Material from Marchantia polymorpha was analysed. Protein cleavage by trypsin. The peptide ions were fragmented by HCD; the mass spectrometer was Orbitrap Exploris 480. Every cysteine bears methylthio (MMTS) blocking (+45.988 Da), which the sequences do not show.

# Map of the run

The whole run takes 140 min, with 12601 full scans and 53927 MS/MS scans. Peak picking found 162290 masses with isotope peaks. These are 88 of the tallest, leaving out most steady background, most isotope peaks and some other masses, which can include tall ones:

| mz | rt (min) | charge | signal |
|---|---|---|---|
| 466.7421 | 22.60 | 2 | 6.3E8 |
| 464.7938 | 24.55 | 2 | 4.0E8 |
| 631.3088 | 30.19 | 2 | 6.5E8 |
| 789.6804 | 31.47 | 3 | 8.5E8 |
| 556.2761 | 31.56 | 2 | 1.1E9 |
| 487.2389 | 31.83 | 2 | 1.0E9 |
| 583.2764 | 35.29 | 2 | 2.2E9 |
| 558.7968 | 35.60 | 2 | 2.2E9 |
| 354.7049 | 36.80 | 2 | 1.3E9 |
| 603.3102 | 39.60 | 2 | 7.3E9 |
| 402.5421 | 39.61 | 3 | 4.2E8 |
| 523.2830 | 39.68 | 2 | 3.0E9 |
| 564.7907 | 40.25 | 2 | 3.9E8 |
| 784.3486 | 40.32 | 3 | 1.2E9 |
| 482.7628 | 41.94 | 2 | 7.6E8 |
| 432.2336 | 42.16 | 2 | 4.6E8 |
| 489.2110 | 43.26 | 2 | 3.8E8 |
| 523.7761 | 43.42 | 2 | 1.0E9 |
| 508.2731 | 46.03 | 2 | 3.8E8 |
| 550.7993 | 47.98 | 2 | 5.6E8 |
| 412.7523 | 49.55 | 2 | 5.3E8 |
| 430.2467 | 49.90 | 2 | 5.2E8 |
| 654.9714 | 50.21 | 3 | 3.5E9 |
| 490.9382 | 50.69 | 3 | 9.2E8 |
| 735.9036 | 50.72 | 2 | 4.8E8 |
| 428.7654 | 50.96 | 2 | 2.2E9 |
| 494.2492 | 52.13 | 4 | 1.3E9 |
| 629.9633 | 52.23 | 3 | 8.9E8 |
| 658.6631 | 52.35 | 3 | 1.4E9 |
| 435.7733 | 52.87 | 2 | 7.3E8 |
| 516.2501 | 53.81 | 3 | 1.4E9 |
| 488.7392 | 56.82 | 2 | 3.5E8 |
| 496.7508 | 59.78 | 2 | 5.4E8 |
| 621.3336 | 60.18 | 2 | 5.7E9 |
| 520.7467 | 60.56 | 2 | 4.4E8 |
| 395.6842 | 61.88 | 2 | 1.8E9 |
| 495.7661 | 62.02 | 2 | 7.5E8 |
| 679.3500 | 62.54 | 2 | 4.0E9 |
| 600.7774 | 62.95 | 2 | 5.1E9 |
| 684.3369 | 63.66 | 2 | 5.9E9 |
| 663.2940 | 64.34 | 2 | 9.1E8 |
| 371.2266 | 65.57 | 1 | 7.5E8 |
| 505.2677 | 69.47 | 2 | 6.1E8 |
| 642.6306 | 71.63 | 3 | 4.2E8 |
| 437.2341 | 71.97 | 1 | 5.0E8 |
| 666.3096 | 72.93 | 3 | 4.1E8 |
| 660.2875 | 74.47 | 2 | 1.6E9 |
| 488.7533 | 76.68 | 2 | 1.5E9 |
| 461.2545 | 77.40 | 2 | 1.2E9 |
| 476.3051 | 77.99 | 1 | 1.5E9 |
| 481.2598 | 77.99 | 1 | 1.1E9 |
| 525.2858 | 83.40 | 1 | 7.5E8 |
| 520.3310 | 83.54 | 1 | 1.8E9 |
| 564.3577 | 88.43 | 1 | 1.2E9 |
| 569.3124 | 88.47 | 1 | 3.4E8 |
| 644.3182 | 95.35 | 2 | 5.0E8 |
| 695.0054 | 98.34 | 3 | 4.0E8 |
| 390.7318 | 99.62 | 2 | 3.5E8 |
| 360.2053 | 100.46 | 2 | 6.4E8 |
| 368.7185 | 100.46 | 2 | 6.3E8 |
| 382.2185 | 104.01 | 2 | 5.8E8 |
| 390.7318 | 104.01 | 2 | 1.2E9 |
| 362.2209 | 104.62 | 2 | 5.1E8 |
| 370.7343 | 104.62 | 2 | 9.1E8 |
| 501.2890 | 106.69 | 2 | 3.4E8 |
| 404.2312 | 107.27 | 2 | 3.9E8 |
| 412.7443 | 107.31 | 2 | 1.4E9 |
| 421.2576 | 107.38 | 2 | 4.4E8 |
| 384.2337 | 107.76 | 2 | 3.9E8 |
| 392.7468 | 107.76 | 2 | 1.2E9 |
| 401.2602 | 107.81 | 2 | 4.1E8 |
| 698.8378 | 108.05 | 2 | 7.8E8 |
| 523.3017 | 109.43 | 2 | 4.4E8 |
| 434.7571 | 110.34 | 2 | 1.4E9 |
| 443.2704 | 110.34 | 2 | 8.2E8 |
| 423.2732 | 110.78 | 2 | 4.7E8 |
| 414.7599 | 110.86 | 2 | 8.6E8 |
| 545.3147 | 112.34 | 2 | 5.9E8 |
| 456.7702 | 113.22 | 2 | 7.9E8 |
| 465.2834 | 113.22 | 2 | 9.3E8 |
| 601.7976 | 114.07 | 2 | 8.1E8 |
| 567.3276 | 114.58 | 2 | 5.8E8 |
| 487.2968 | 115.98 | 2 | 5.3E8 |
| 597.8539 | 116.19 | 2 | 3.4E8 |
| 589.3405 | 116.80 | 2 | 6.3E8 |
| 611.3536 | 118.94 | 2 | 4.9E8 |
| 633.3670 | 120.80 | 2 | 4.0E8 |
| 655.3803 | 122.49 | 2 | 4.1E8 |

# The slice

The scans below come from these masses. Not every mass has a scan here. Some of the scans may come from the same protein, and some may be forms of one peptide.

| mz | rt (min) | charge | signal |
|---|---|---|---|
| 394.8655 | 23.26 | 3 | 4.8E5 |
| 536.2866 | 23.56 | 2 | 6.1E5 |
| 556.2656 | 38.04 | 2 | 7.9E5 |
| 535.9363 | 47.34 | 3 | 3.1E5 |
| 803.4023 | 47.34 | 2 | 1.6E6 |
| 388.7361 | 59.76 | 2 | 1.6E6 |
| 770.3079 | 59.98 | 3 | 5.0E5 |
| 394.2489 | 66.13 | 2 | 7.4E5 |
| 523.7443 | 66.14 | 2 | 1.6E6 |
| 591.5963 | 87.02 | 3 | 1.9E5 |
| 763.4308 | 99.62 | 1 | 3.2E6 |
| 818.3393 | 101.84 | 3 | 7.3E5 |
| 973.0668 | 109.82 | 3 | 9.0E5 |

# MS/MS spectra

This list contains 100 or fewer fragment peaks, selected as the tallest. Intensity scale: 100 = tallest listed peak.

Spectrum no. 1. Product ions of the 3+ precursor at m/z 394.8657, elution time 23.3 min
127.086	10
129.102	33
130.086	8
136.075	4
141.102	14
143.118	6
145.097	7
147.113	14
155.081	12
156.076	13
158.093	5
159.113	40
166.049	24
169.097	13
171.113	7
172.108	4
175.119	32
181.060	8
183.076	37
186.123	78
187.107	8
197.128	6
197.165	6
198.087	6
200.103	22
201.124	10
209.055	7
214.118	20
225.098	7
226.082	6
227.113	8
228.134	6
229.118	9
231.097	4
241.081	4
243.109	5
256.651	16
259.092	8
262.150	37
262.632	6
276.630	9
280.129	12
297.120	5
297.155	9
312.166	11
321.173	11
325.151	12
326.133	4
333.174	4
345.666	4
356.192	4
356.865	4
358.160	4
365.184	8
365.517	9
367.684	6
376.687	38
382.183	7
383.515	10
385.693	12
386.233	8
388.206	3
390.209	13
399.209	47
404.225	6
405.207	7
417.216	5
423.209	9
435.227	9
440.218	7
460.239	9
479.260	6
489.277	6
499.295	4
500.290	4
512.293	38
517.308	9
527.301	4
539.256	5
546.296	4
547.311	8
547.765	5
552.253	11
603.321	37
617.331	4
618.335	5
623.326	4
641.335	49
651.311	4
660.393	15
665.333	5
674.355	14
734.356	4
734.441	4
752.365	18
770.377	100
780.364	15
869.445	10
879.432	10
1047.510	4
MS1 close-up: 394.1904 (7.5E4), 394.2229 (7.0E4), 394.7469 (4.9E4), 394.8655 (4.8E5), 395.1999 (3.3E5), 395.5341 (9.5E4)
Assignment: AQNVEELHSR (confidence 0.99)
Annotation:
175.12: y1
262.15: y2
399.21: y3
512.29: y4
256.65: y4++
641.34: y5
321.17: y5++
770.38: y6
385.69: y6++
869.45: y7
435.23: y7++
200.10: b2
158.09: y1-NH3
382.18: y3-NH3
623.33: y5-H2O
312.17: y5-H2O++
752.37: y6-H2O
376.69: y6-H2O++
547.77: y9-NH3++
183.08: b2-NH3
297.12: b3-NH3
172.11: a2
186.12: internal NV-CO
201.12: internal VE-CO
214.12: internal NV
225.10: internal HS
229.12: internal VE
231.10: internal EE-CO
241.08: internal EE-H2O
243.11: internal QN
259.09: internal EE
358.16: internal VEE

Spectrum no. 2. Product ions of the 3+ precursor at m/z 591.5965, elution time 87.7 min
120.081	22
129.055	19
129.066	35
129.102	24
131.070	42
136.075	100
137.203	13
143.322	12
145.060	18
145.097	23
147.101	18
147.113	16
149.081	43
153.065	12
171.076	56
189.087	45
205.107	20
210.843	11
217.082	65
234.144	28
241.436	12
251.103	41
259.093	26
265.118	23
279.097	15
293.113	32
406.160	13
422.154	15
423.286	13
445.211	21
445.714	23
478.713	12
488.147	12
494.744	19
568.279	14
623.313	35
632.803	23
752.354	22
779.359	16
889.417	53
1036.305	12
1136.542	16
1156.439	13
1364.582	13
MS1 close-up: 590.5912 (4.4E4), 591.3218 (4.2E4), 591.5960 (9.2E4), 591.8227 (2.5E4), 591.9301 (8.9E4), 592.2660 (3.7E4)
Assignment: TDYEEFVHEFQNSK (confidence 0.99)
Annotation:
147.11: y1
234.14: y2
623.31: y5
752.35: y6
889.42: y7
445.21: y7++
494.74: y8++
568.28: y9++
632.80: y10++
217.08: b2
129.10: y1-H2O
189.09: a2
251.10: internal DY-CO
259.09: internal EE
265.12: internal YE-CO
279.10: internal DY
293.11: internal YE
406.16: internal EEF
422.15: internal YEE
120.08: imm(F)
136.08: imm(Y)
445.71: y7++ iso1

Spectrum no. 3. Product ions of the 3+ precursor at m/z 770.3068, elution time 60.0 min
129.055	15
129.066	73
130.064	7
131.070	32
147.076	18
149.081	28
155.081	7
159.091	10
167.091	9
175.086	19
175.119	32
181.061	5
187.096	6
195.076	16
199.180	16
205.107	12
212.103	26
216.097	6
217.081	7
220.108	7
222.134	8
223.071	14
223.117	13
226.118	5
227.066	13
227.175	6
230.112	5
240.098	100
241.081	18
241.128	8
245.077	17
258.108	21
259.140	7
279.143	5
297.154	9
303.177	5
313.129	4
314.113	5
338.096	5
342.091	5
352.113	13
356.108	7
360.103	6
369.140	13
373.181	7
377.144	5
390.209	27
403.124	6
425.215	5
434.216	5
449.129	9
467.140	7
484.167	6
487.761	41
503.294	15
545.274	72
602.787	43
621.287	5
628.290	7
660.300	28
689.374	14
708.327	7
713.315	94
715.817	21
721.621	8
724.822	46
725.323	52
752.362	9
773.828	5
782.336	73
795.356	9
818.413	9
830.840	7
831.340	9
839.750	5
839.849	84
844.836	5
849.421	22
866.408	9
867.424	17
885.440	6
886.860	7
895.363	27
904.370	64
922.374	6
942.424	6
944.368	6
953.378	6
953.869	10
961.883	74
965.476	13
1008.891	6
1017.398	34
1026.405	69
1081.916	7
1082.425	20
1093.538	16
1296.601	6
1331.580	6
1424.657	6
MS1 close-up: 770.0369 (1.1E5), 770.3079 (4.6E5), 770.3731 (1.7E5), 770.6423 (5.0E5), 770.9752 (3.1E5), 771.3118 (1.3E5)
Assignment: EQEDEDDEDDDREWISQR (confidence 0.99)
Annotation:
175.12: y1
303.18: y2
390.21: y3
503.29: y4
689.37: y5
818.41: y6
487.76: y7++
545.27: y8++
602.79: y9++
660.30: y10++
724.82: y11++
782.34: y12++
839.85: y13++
904.37: y14++
961.88: y15++
1026.41: y16++
258.11: b2
373.18: y3-NH3
187.10: y3-NH3++
715.82: y11-H2O++
773.83: y12-NH3++
830.84: y13-H2O++
831.34: y13-NH3++
895.36: y14-H2O++
953.38: y15-NH3++
1017.40: y16-H2O++
1081.92: y17-NH3++
240.10: b2-H2O
241.08: b2-NH3
369.14: b3-H2O
484.17: b4-H2O
230.11: a2
216.10: internal SQ
217.08: internal ED-CO
227.07: internal ED-H2O
245.08: internal ED
342.09: internal DED-H2O
360.10: internal DED
159.09: imm(W)
725.32: y11++ iso1

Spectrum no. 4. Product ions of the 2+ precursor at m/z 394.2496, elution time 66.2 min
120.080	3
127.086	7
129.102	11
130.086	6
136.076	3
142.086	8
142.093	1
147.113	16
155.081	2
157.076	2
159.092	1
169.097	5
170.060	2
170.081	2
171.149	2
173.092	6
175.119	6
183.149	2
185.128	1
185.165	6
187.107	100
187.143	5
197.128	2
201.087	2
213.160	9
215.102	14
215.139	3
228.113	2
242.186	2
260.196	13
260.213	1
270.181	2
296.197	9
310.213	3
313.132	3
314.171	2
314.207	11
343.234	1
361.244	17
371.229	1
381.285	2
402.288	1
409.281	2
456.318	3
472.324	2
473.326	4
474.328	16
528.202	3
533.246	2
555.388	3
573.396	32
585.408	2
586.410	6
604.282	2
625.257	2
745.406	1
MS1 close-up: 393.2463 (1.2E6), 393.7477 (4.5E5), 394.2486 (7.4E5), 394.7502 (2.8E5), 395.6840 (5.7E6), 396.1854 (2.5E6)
Assignment: DVVLTLK (confidence 0.75); alternatively DVVTLLK (confidence 0.25)
Different peptides fit this precursor.
Annotation, assuming the first:
147.11: y1
260.20: y2
361.24: y3
474.33: y4
573.40: y5
215.10: b2
314.17: b3
129.10: y1-H2O
130.09: y1-NH3
242.19: y2-H2O
343.23: y3-H2O
456.32: y4-H2O
555.39: y5-H2O
187.11: a2
185.17: internal VL-CO
187.14: internal LT-CO
197.13: internal LT-H2O
213.16: internal VL
215.14: internal LT
296.20: internal VLT-H2O
314.21: internal VLT

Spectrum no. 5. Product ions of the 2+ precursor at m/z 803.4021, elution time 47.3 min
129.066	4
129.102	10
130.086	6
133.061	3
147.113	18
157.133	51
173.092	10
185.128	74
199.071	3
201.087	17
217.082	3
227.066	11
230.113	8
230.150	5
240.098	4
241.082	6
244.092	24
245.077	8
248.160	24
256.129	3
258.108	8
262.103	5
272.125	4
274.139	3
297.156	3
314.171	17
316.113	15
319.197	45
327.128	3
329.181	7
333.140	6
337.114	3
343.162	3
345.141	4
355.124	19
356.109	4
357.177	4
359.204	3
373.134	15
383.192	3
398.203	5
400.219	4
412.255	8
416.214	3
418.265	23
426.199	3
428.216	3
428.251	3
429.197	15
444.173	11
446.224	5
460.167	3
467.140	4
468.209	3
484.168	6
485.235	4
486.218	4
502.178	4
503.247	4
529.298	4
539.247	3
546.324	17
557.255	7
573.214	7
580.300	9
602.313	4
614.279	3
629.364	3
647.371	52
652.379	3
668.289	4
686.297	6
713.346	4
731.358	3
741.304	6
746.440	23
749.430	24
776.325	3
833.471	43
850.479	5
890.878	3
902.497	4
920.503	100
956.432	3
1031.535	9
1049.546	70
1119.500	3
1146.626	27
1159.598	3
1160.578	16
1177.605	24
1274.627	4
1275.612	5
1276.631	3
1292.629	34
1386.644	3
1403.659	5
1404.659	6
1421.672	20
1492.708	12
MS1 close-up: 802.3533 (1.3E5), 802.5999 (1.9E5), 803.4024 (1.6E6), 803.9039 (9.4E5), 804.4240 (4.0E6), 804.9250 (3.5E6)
Assignment: IAEDQESSVTQVATK (confidence 0.99)
Annotation:
147.11: y1
248.16: y2
319.20: y3
418.27: y4
546.32: y5
647.37: y6
746.44: y7
833.47: y8
920.50: y9
1049.55: y10
1177.61: y11
1292.63: y12
1421.67: y13
1492.71: y14
185.13: b2
314.17: b3
429.20: b4
557.26: b5
686.30: b6
129.10: y1-H2O
130.09: y1-NH3
230.15: y2-H2O
529.30: y5-NH3
629.36: y6-H2O
902.50: y9-H2O
1031.54: y10-H2O
1159.60: y11-H2O
1160.58: y11-NH3
580.30: y11-H2O++
1274.63: y12-H2O
1275.61: y12-NH3
1403.66: y13-H2O
1404.66: y13-NH3
539.25: b5-H2O
668.29: b6-H2O
157.13: a2
173.09: internal AT
199.07: internal ES-H2O
201.09: internal AE
217.08: internal ES
227.07: internal ED-H2O
230.11: internal TQ
240.10: internal QE-H2O
244.09: internal DQ
245.08: internal ED
256.13: internal SSV-H2O
258.11: internal QE
274.14: internal SSV
316.11: internal AED
327.13: internal QES-H2O
329.18: internal VTQ
345.14: internal QES
355.12: internal EDQ-H2O
373.13: internal EDQ
400.22: internal TQVA
416.21: internal SVTQ
428.25: internal VTQV
444.17: internal AEDQ
460.17: internal DQES
502.18: internal EDQE

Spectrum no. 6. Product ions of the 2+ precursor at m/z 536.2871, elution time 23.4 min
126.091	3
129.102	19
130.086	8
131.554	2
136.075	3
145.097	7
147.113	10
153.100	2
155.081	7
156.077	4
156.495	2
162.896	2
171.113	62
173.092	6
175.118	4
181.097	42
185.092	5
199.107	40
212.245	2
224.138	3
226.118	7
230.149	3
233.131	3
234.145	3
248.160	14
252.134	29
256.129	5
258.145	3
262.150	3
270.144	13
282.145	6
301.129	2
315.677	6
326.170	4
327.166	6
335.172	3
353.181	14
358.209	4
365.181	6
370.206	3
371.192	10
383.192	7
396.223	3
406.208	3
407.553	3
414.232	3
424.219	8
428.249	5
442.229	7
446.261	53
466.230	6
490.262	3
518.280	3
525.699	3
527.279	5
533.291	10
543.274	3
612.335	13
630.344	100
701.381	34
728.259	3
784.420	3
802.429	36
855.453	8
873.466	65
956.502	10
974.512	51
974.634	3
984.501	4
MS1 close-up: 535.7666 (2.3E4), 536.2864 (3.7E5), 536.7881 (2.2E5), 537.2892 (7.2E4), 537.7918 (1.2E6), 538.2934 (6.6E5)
Assignment: PTATAPSPTTK (confidence 0.99)
Annotation:
147.11: y1
248.16: y2
446.26: y4
533.29: y5
630.34: y6
315.68: y6++
701.38: y7
802.43: y8
873.47: y9
974.51: y10
199.11: b2
270.14: b3
371.19: b4
442.23: b5
129.10: y1-H2O
130.09: y1-NH3
230.15: y2-H2O
428.25: y4-H2O
258.15: y5-H2O++
612.34: y6-H2O
784.42: y8-H2O
855.45: y9-H2O
956.50: y10-H2O
181.10: b2-H2O
252.13: b3-H2O
353.18: b4-H2O
424.22: b5-H2O
171.11: a2
414.23: a5
527.28: parent-H2O++
145.10: internal TA-CO
155.08: internal TA-H2O
173.09: internal TA
185.09: internal PS
256.13: internal APS
282.15: internal PSP
383.19: internal PSPT

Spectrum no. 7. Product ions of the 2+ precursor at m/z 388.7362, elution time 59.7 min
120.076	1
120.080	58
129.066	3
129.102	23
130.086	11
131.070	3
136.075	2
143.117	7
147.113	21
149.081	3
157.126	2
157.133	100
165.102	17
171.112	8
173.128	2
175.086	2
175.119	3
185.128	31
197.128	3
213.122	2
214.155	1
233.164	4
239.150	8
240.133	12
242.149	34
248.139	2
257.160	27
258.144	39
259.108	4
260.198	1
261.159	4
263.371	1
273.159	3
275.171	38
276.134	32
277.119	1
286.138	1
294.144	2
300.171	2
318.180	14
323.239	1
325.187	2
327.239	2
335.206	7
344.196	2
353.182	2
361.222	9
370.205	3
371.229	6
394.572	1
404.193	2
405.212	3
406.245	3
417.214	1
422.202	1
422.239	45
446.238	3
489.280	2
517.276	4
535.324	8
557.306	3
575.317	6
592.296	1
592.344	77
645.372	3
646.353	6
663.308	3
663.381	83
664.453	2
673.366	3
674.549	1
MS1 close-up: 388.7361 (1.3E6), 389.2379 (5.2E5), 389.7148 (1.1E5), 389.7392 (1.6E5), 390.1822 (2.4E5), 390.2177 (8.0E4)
Assignment: LAGLFQK (confidence 0.99)
Annotation:
147.11: y1
275.17: y2
422.24: y3
535.32: y4
592.34: y5
663.38: y6
185.13: b2
242.15: b3
129.10: y1-H2O
130.09: y1-NH3
257.16: y2-H2O
258.14: y2-NH3
405.21: y3-NH3
575.32: y5-NH3
646.35: y6-NH3
157.13: a2
214.16: a3
129.07: internal AG
143.12: internal GL-CO
171.11: internal GL
233.16: internal LF-CO
248.14: internal FQ-CO
261.16: internal LF
276.13: internal FQ
318.18: internal GLF
446.24: internal GLFQ
120.08: imm(F)

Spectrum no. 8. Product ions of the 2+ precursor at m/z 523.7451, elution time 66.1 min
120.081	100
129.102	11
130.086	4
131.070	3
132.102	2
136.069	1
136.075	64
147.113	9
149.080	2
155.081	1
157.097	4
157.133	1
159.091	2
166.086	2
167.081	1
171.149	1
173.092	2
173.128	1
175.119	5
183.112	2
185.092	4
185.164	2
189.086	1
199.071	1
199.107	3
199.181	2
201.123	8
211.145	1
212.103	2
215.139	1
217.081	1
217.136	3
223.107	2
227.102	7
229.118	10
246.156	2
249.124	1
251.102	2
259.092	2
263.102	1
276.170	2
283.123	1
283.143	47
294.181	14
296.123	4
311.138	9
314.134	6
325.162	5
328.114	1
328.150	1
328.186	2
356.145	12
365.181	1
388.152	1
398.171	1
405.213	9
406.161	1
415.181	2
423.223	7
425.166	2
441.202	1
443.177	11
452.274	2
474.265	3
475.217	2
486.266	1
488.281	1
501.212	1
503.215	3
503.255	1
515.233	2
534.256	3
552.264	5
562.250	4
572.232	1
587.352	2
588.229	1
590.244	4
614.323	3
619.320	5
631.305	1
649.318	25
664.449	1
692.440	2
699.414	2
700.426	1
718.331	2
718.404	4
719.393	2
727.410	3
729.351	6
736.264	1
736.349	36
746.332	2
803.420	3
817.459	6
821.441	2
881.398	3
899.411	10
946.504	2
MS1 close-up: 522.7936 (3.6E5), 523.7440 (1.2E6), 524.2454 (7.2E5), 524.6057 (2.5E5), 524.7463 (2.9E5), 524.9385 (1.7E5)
Assignment: FYSPEEFK (confidence 0.99)
Annotation:
147.11: y1
294.18: y2
423.22: y3
552.26: y4
649.32: y5
325.16: y5++
736.35: y6
899.41: y7
311.14: b2
398.17: b3
129.10: y1-H2O
130.09: y1-NH3
276.17: y2-H2O
405.21: y3-H2O
534.26: y4-H2O
631.31: y5-H2O
881.40: y7-H2O
441.20: y7-H2O++
283.14: a2
515.23: parent-NH3++
157.10: internal SP-CO
167.08: internal SP-H2O
185.09: internal SP
199.11: internal PE-CO
223.11: internal YS-CO
227.10: internal PE
251.10: internal YS
259.09: internal EE
296.12: internal SPE-H2O
314.13: internal SPE
356.15: internal PEE
388.15: internal EEF-H2O
406.16: internal EEF
443.18: internal SPEE
503.22: internal PEEF
120.08: imm(F)
136.08: imm(Y)

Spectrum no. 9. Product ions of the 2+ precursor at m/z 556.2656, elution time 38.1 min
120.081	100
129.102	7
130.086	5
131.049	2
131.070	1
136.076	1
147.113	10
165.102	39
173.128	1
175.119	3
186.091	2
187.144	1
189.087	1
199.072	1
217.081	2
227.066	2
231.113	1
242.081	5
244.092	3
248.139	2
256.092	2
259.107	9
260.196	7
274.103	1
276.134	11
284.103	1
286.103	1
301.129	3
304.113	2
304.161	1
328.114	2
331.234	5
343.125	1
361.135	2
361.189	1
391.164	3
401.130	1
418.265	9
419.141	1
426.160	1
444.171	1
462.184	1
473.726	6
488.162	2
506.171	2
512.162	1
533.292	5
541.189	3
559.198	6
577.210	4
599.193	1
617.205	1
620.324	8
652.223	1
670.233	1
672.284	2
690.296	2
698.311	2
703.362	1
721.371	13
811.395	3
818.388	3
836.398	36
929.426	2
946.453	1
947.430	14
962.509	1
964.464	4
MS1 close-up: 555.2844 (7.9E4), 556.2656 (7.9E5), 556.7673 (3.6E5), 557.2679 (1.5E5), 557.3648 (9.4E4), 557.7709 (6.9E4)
Assignment: FQDTSDSALK (confidence 0.99)
Annotation:
147.11: y1
260.20: y2
331.23: y3
418.27: y4
533.29: y5
620.32: y6
721.37: y7
361.19: y7++
836.40: y8
964.46: y9
276.13: b2
391.16: b3
129.10: y1-H2O
130.09: y1-NH3
703.36: y7-H2O
818.39: y8-H2O
946.45: y9-H2O
947.43: y9-NH3
473.73: y9-H2O++
259.11: b2-NH3
248.14: a2
189.09: internal TS
199.07: internal DT-H2O
217.08: internal DT
244.09: internal QD
256.09: internal DSA-H2O
274.10: internal DSA
286.10: internal DTS-H2O
304.11: internal DTS
361.14: internal SDSA
419.14: internal DTSD
120.08: imm(F)

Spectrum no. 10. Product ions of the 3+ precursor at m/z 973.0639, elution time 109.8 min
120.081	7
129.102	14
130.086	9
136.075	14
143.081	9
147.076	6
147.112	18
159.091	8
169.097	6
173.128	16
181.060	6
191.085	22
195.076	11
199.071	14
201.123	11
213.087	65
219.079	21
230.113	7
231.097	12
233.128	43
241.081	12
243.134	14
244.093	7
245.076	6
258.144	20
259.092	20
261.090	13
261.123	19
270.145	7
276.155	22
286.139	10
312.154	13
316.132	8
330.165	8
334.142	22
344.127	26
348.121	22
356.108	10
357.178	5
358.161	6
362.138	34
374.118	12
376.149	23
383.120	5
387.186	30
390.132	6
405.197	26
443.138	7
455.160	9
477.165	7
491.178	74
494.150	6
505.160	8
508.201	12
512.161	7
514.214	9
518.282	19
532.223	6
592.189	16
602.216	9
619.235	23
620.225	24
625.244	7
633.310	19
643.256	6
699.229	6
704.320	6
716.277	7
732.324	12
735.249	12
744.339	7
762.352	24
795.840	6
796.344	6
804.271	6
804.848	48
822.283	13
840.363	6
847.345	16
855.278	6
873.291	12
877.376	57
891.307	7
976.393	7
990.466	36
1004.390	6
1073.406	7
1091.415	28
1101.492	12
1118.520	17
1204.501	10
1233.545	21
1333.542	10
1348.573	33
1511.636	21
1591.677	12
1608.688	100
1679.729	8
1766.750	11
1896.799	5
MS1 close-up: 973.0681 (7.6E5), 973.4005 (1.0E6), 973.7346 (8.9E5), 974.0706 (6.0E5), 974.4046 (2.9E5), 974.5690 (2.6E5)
Assignment: (+42.01)-TSMEEDSSLESAPYDDQLDEDIEEK (confidence 0.99)
Annotation:
147.11: y1
276.16: y2
405.20: y3
518.28: y4
633.31: y5
762.35: y6
877.38: y7
990.47: y8
1118.52: y9
1233.55: y10
1348.57: y11
1511.64: y12
1608.69: y13
804.85: y13++
1679.73: y14
840.36: y14++
1766.75: y15
231.10: b2
362.14: b3
491.18: b4
620.23: b5
735.25: b6
822.28: b7
129.10: y1-H2O
130.09: y1-NH3
258.14: y2-H2O
387.19: y3-H2O
744.34: y6-H2O
1101.49: y9-NH3
795.84: y13-H2O++
213.09: b2-H2O
344.13: b3-H2O
602.22: b5-H2O
804.27: b7-H2O
891.31: b8-H2O
1004.39: b9-H2O
334.14: a3
169.10: internal AP
173.13: internal SL-CO
191.09: internal SM-CO
201.12: internal SL
219.08: internal SM
233.13: internal PY-CO
241.08: internal EE-H2O
243.13: internal LE
244.09: internal DQ
245.08: internal ED
259.09: internal EE
261.09: internal ME
261.12: internal PY
312.15: internal SLE-H2O
330.17: internal SLE
348.12: internal SME
356.11: internal EED-H2O
357.18: internal DQL
358.16: internal LDE
374.12: internal EED
376.15: internal PYD
390.13: internal MEE
477.17: internal SMEE
505.16: internal MEED
619.24: internal PYDDQ
732.32: internal PYDDQL
136.08: imm(Y)
796.34: y13-H2O++ iso1

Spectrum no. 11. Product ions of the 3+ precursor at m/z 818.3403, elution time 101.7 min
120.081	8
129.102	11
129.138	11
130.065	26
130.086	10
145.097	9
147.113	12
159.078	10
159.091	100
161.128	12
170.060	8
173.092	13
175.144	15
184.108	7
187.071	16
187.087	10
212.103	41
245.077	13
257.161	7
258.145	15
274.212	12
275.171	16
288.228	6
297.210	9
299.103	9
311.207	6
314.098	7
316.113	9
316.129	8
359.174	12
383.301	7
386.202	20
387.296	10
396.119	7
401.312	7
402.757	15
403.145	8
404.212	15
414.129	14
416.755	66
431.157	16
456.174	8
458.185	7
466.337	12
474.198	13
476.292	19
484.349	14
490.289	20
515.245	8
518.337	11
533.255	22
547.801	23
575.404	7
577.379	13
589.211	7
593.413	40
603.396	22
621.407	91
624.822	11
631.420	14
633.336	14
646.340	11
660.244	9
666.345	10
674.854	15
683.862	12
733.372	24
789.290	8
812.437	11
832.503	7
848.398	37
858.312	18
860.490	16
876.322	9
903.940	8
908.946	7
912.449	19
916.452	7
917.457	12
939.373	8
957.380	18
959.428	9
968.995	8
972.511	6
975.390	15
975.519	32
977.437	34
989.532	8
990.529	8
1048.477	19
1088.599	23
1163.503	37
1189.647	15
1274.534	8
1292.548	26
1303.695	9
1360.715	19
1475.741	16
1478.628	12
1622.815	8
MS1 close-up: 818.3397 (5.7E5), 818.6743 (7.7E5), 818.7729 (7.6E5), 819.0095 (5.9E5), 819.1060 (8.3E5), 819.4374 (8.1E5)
Assignment: ATGEDADESVWEDAEDSLEEQK (confidence 0.99)
Annotation:
147.11: y1
275.17: y2
404.21: y3
533.26: y4
646.34: y5
733.37: y6
848.40: y7
977.44: y8
1048.48: y9
1163.50: y10
1292.55: y11
1478.63: y12
173.09: b2
660.24: b7
789.29: b8
876.32: b9
975.39: b10
129.10: y1-H2O
130.09: y1-NH3
257.16: y2-H2O
258.15: y2-NH3
386.20: y3-H2O
515.25: y4-H2O
959.43: y8-H2O
1274.53: y11-H2O
212.10: b3-H2O
456.17: b5-H2O
858.31: b9-H2O
957.38: b10-H2O
145.10: a2
316.11: internal EDA
403.15: internal TGED
431.16: internal WED
159.09: imm(W)

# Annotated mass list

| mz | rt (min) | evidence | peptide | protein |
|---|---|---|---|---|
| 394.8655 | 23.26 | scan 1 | AQNVEELHSR | phosphoenolpyruvate carboxykinase (ATP) (A0A176W4S7) |
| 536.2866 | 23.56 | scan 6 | PTATAPSPTTK | assimilatory sulfite reductase (ferredoxin) (A0A176W3K7) |
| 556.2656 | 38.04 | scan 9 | FQDTSDSALK | a variant or close relative of phosphoenolpyruvate carboxykinase (ATP) (A0A176W4S7) |
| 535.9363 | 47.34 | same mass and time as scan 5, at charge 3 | IAEDQESSVTQVATK | assimilatory sulfite reductase (ferredoxin) (A0A176W3K7) |
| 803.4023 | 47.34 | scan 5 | IAEDQESSVTQVATK | assimilatory sulfite reductase (ferredoxin) (A0A176W3K7) |
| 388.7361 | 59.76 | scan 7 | LAGLFQK | phosphoenolpyruvate carboxykinase (ATP) (A0A176W4S7) |
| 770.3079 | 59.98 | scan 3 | EQEDEDDEDDDREWISQR | Uncharacterized protein (A0A176WQE4) |
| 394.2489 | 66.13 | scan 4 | DVVLTLK (uncertain) | Large ribosomal subunit protein uL10c (A0A176VQZ5), if the peptide is right |
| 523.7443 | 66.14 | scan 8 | FYSPEEFK | Large ribosomal subunit protein uL10c (A0A176VQZ5) |
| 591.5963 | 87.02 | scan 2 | TDYEEFVHEFQNSK | Uncharacterized protein (A0A176WQE4) |
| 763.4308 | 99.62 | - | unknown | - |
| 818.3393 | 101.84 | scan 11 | ATGEDADESVWEDAEDSLEEQK | Uncharacterized protein (A0A176WQE4) |
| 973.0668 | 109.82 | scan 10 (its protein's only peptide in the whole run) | (+42.01)-TSMEEDSSLESAPYDDQLDEDIEEK | PCI domain-containing protein (A0AAF6BP81) (rests on one peptide) |

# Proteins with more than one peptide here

- Scans 1, 7 and 9: 3 peptides of phosphoenolpyruvate carboxykinase (ATP) (AXG93_2351s1120, A0A176W4S7) or of its close relatives.
- Scans 2, 3 and 11: 3 peptides of Uncharacterized protein (AXG93_3253s1090, A0A176WQE4). These scans cover residues 108-125, 177-190 and 216-237 of its 623 residues.
- Scans 5 and 6: 2 peptides of assimilatory sulfite reductase (ferredoxin) (AXG93_2520s1130, A0A176W3K7). These scans cover residues 174-184 and 777-791 of its 804 residues.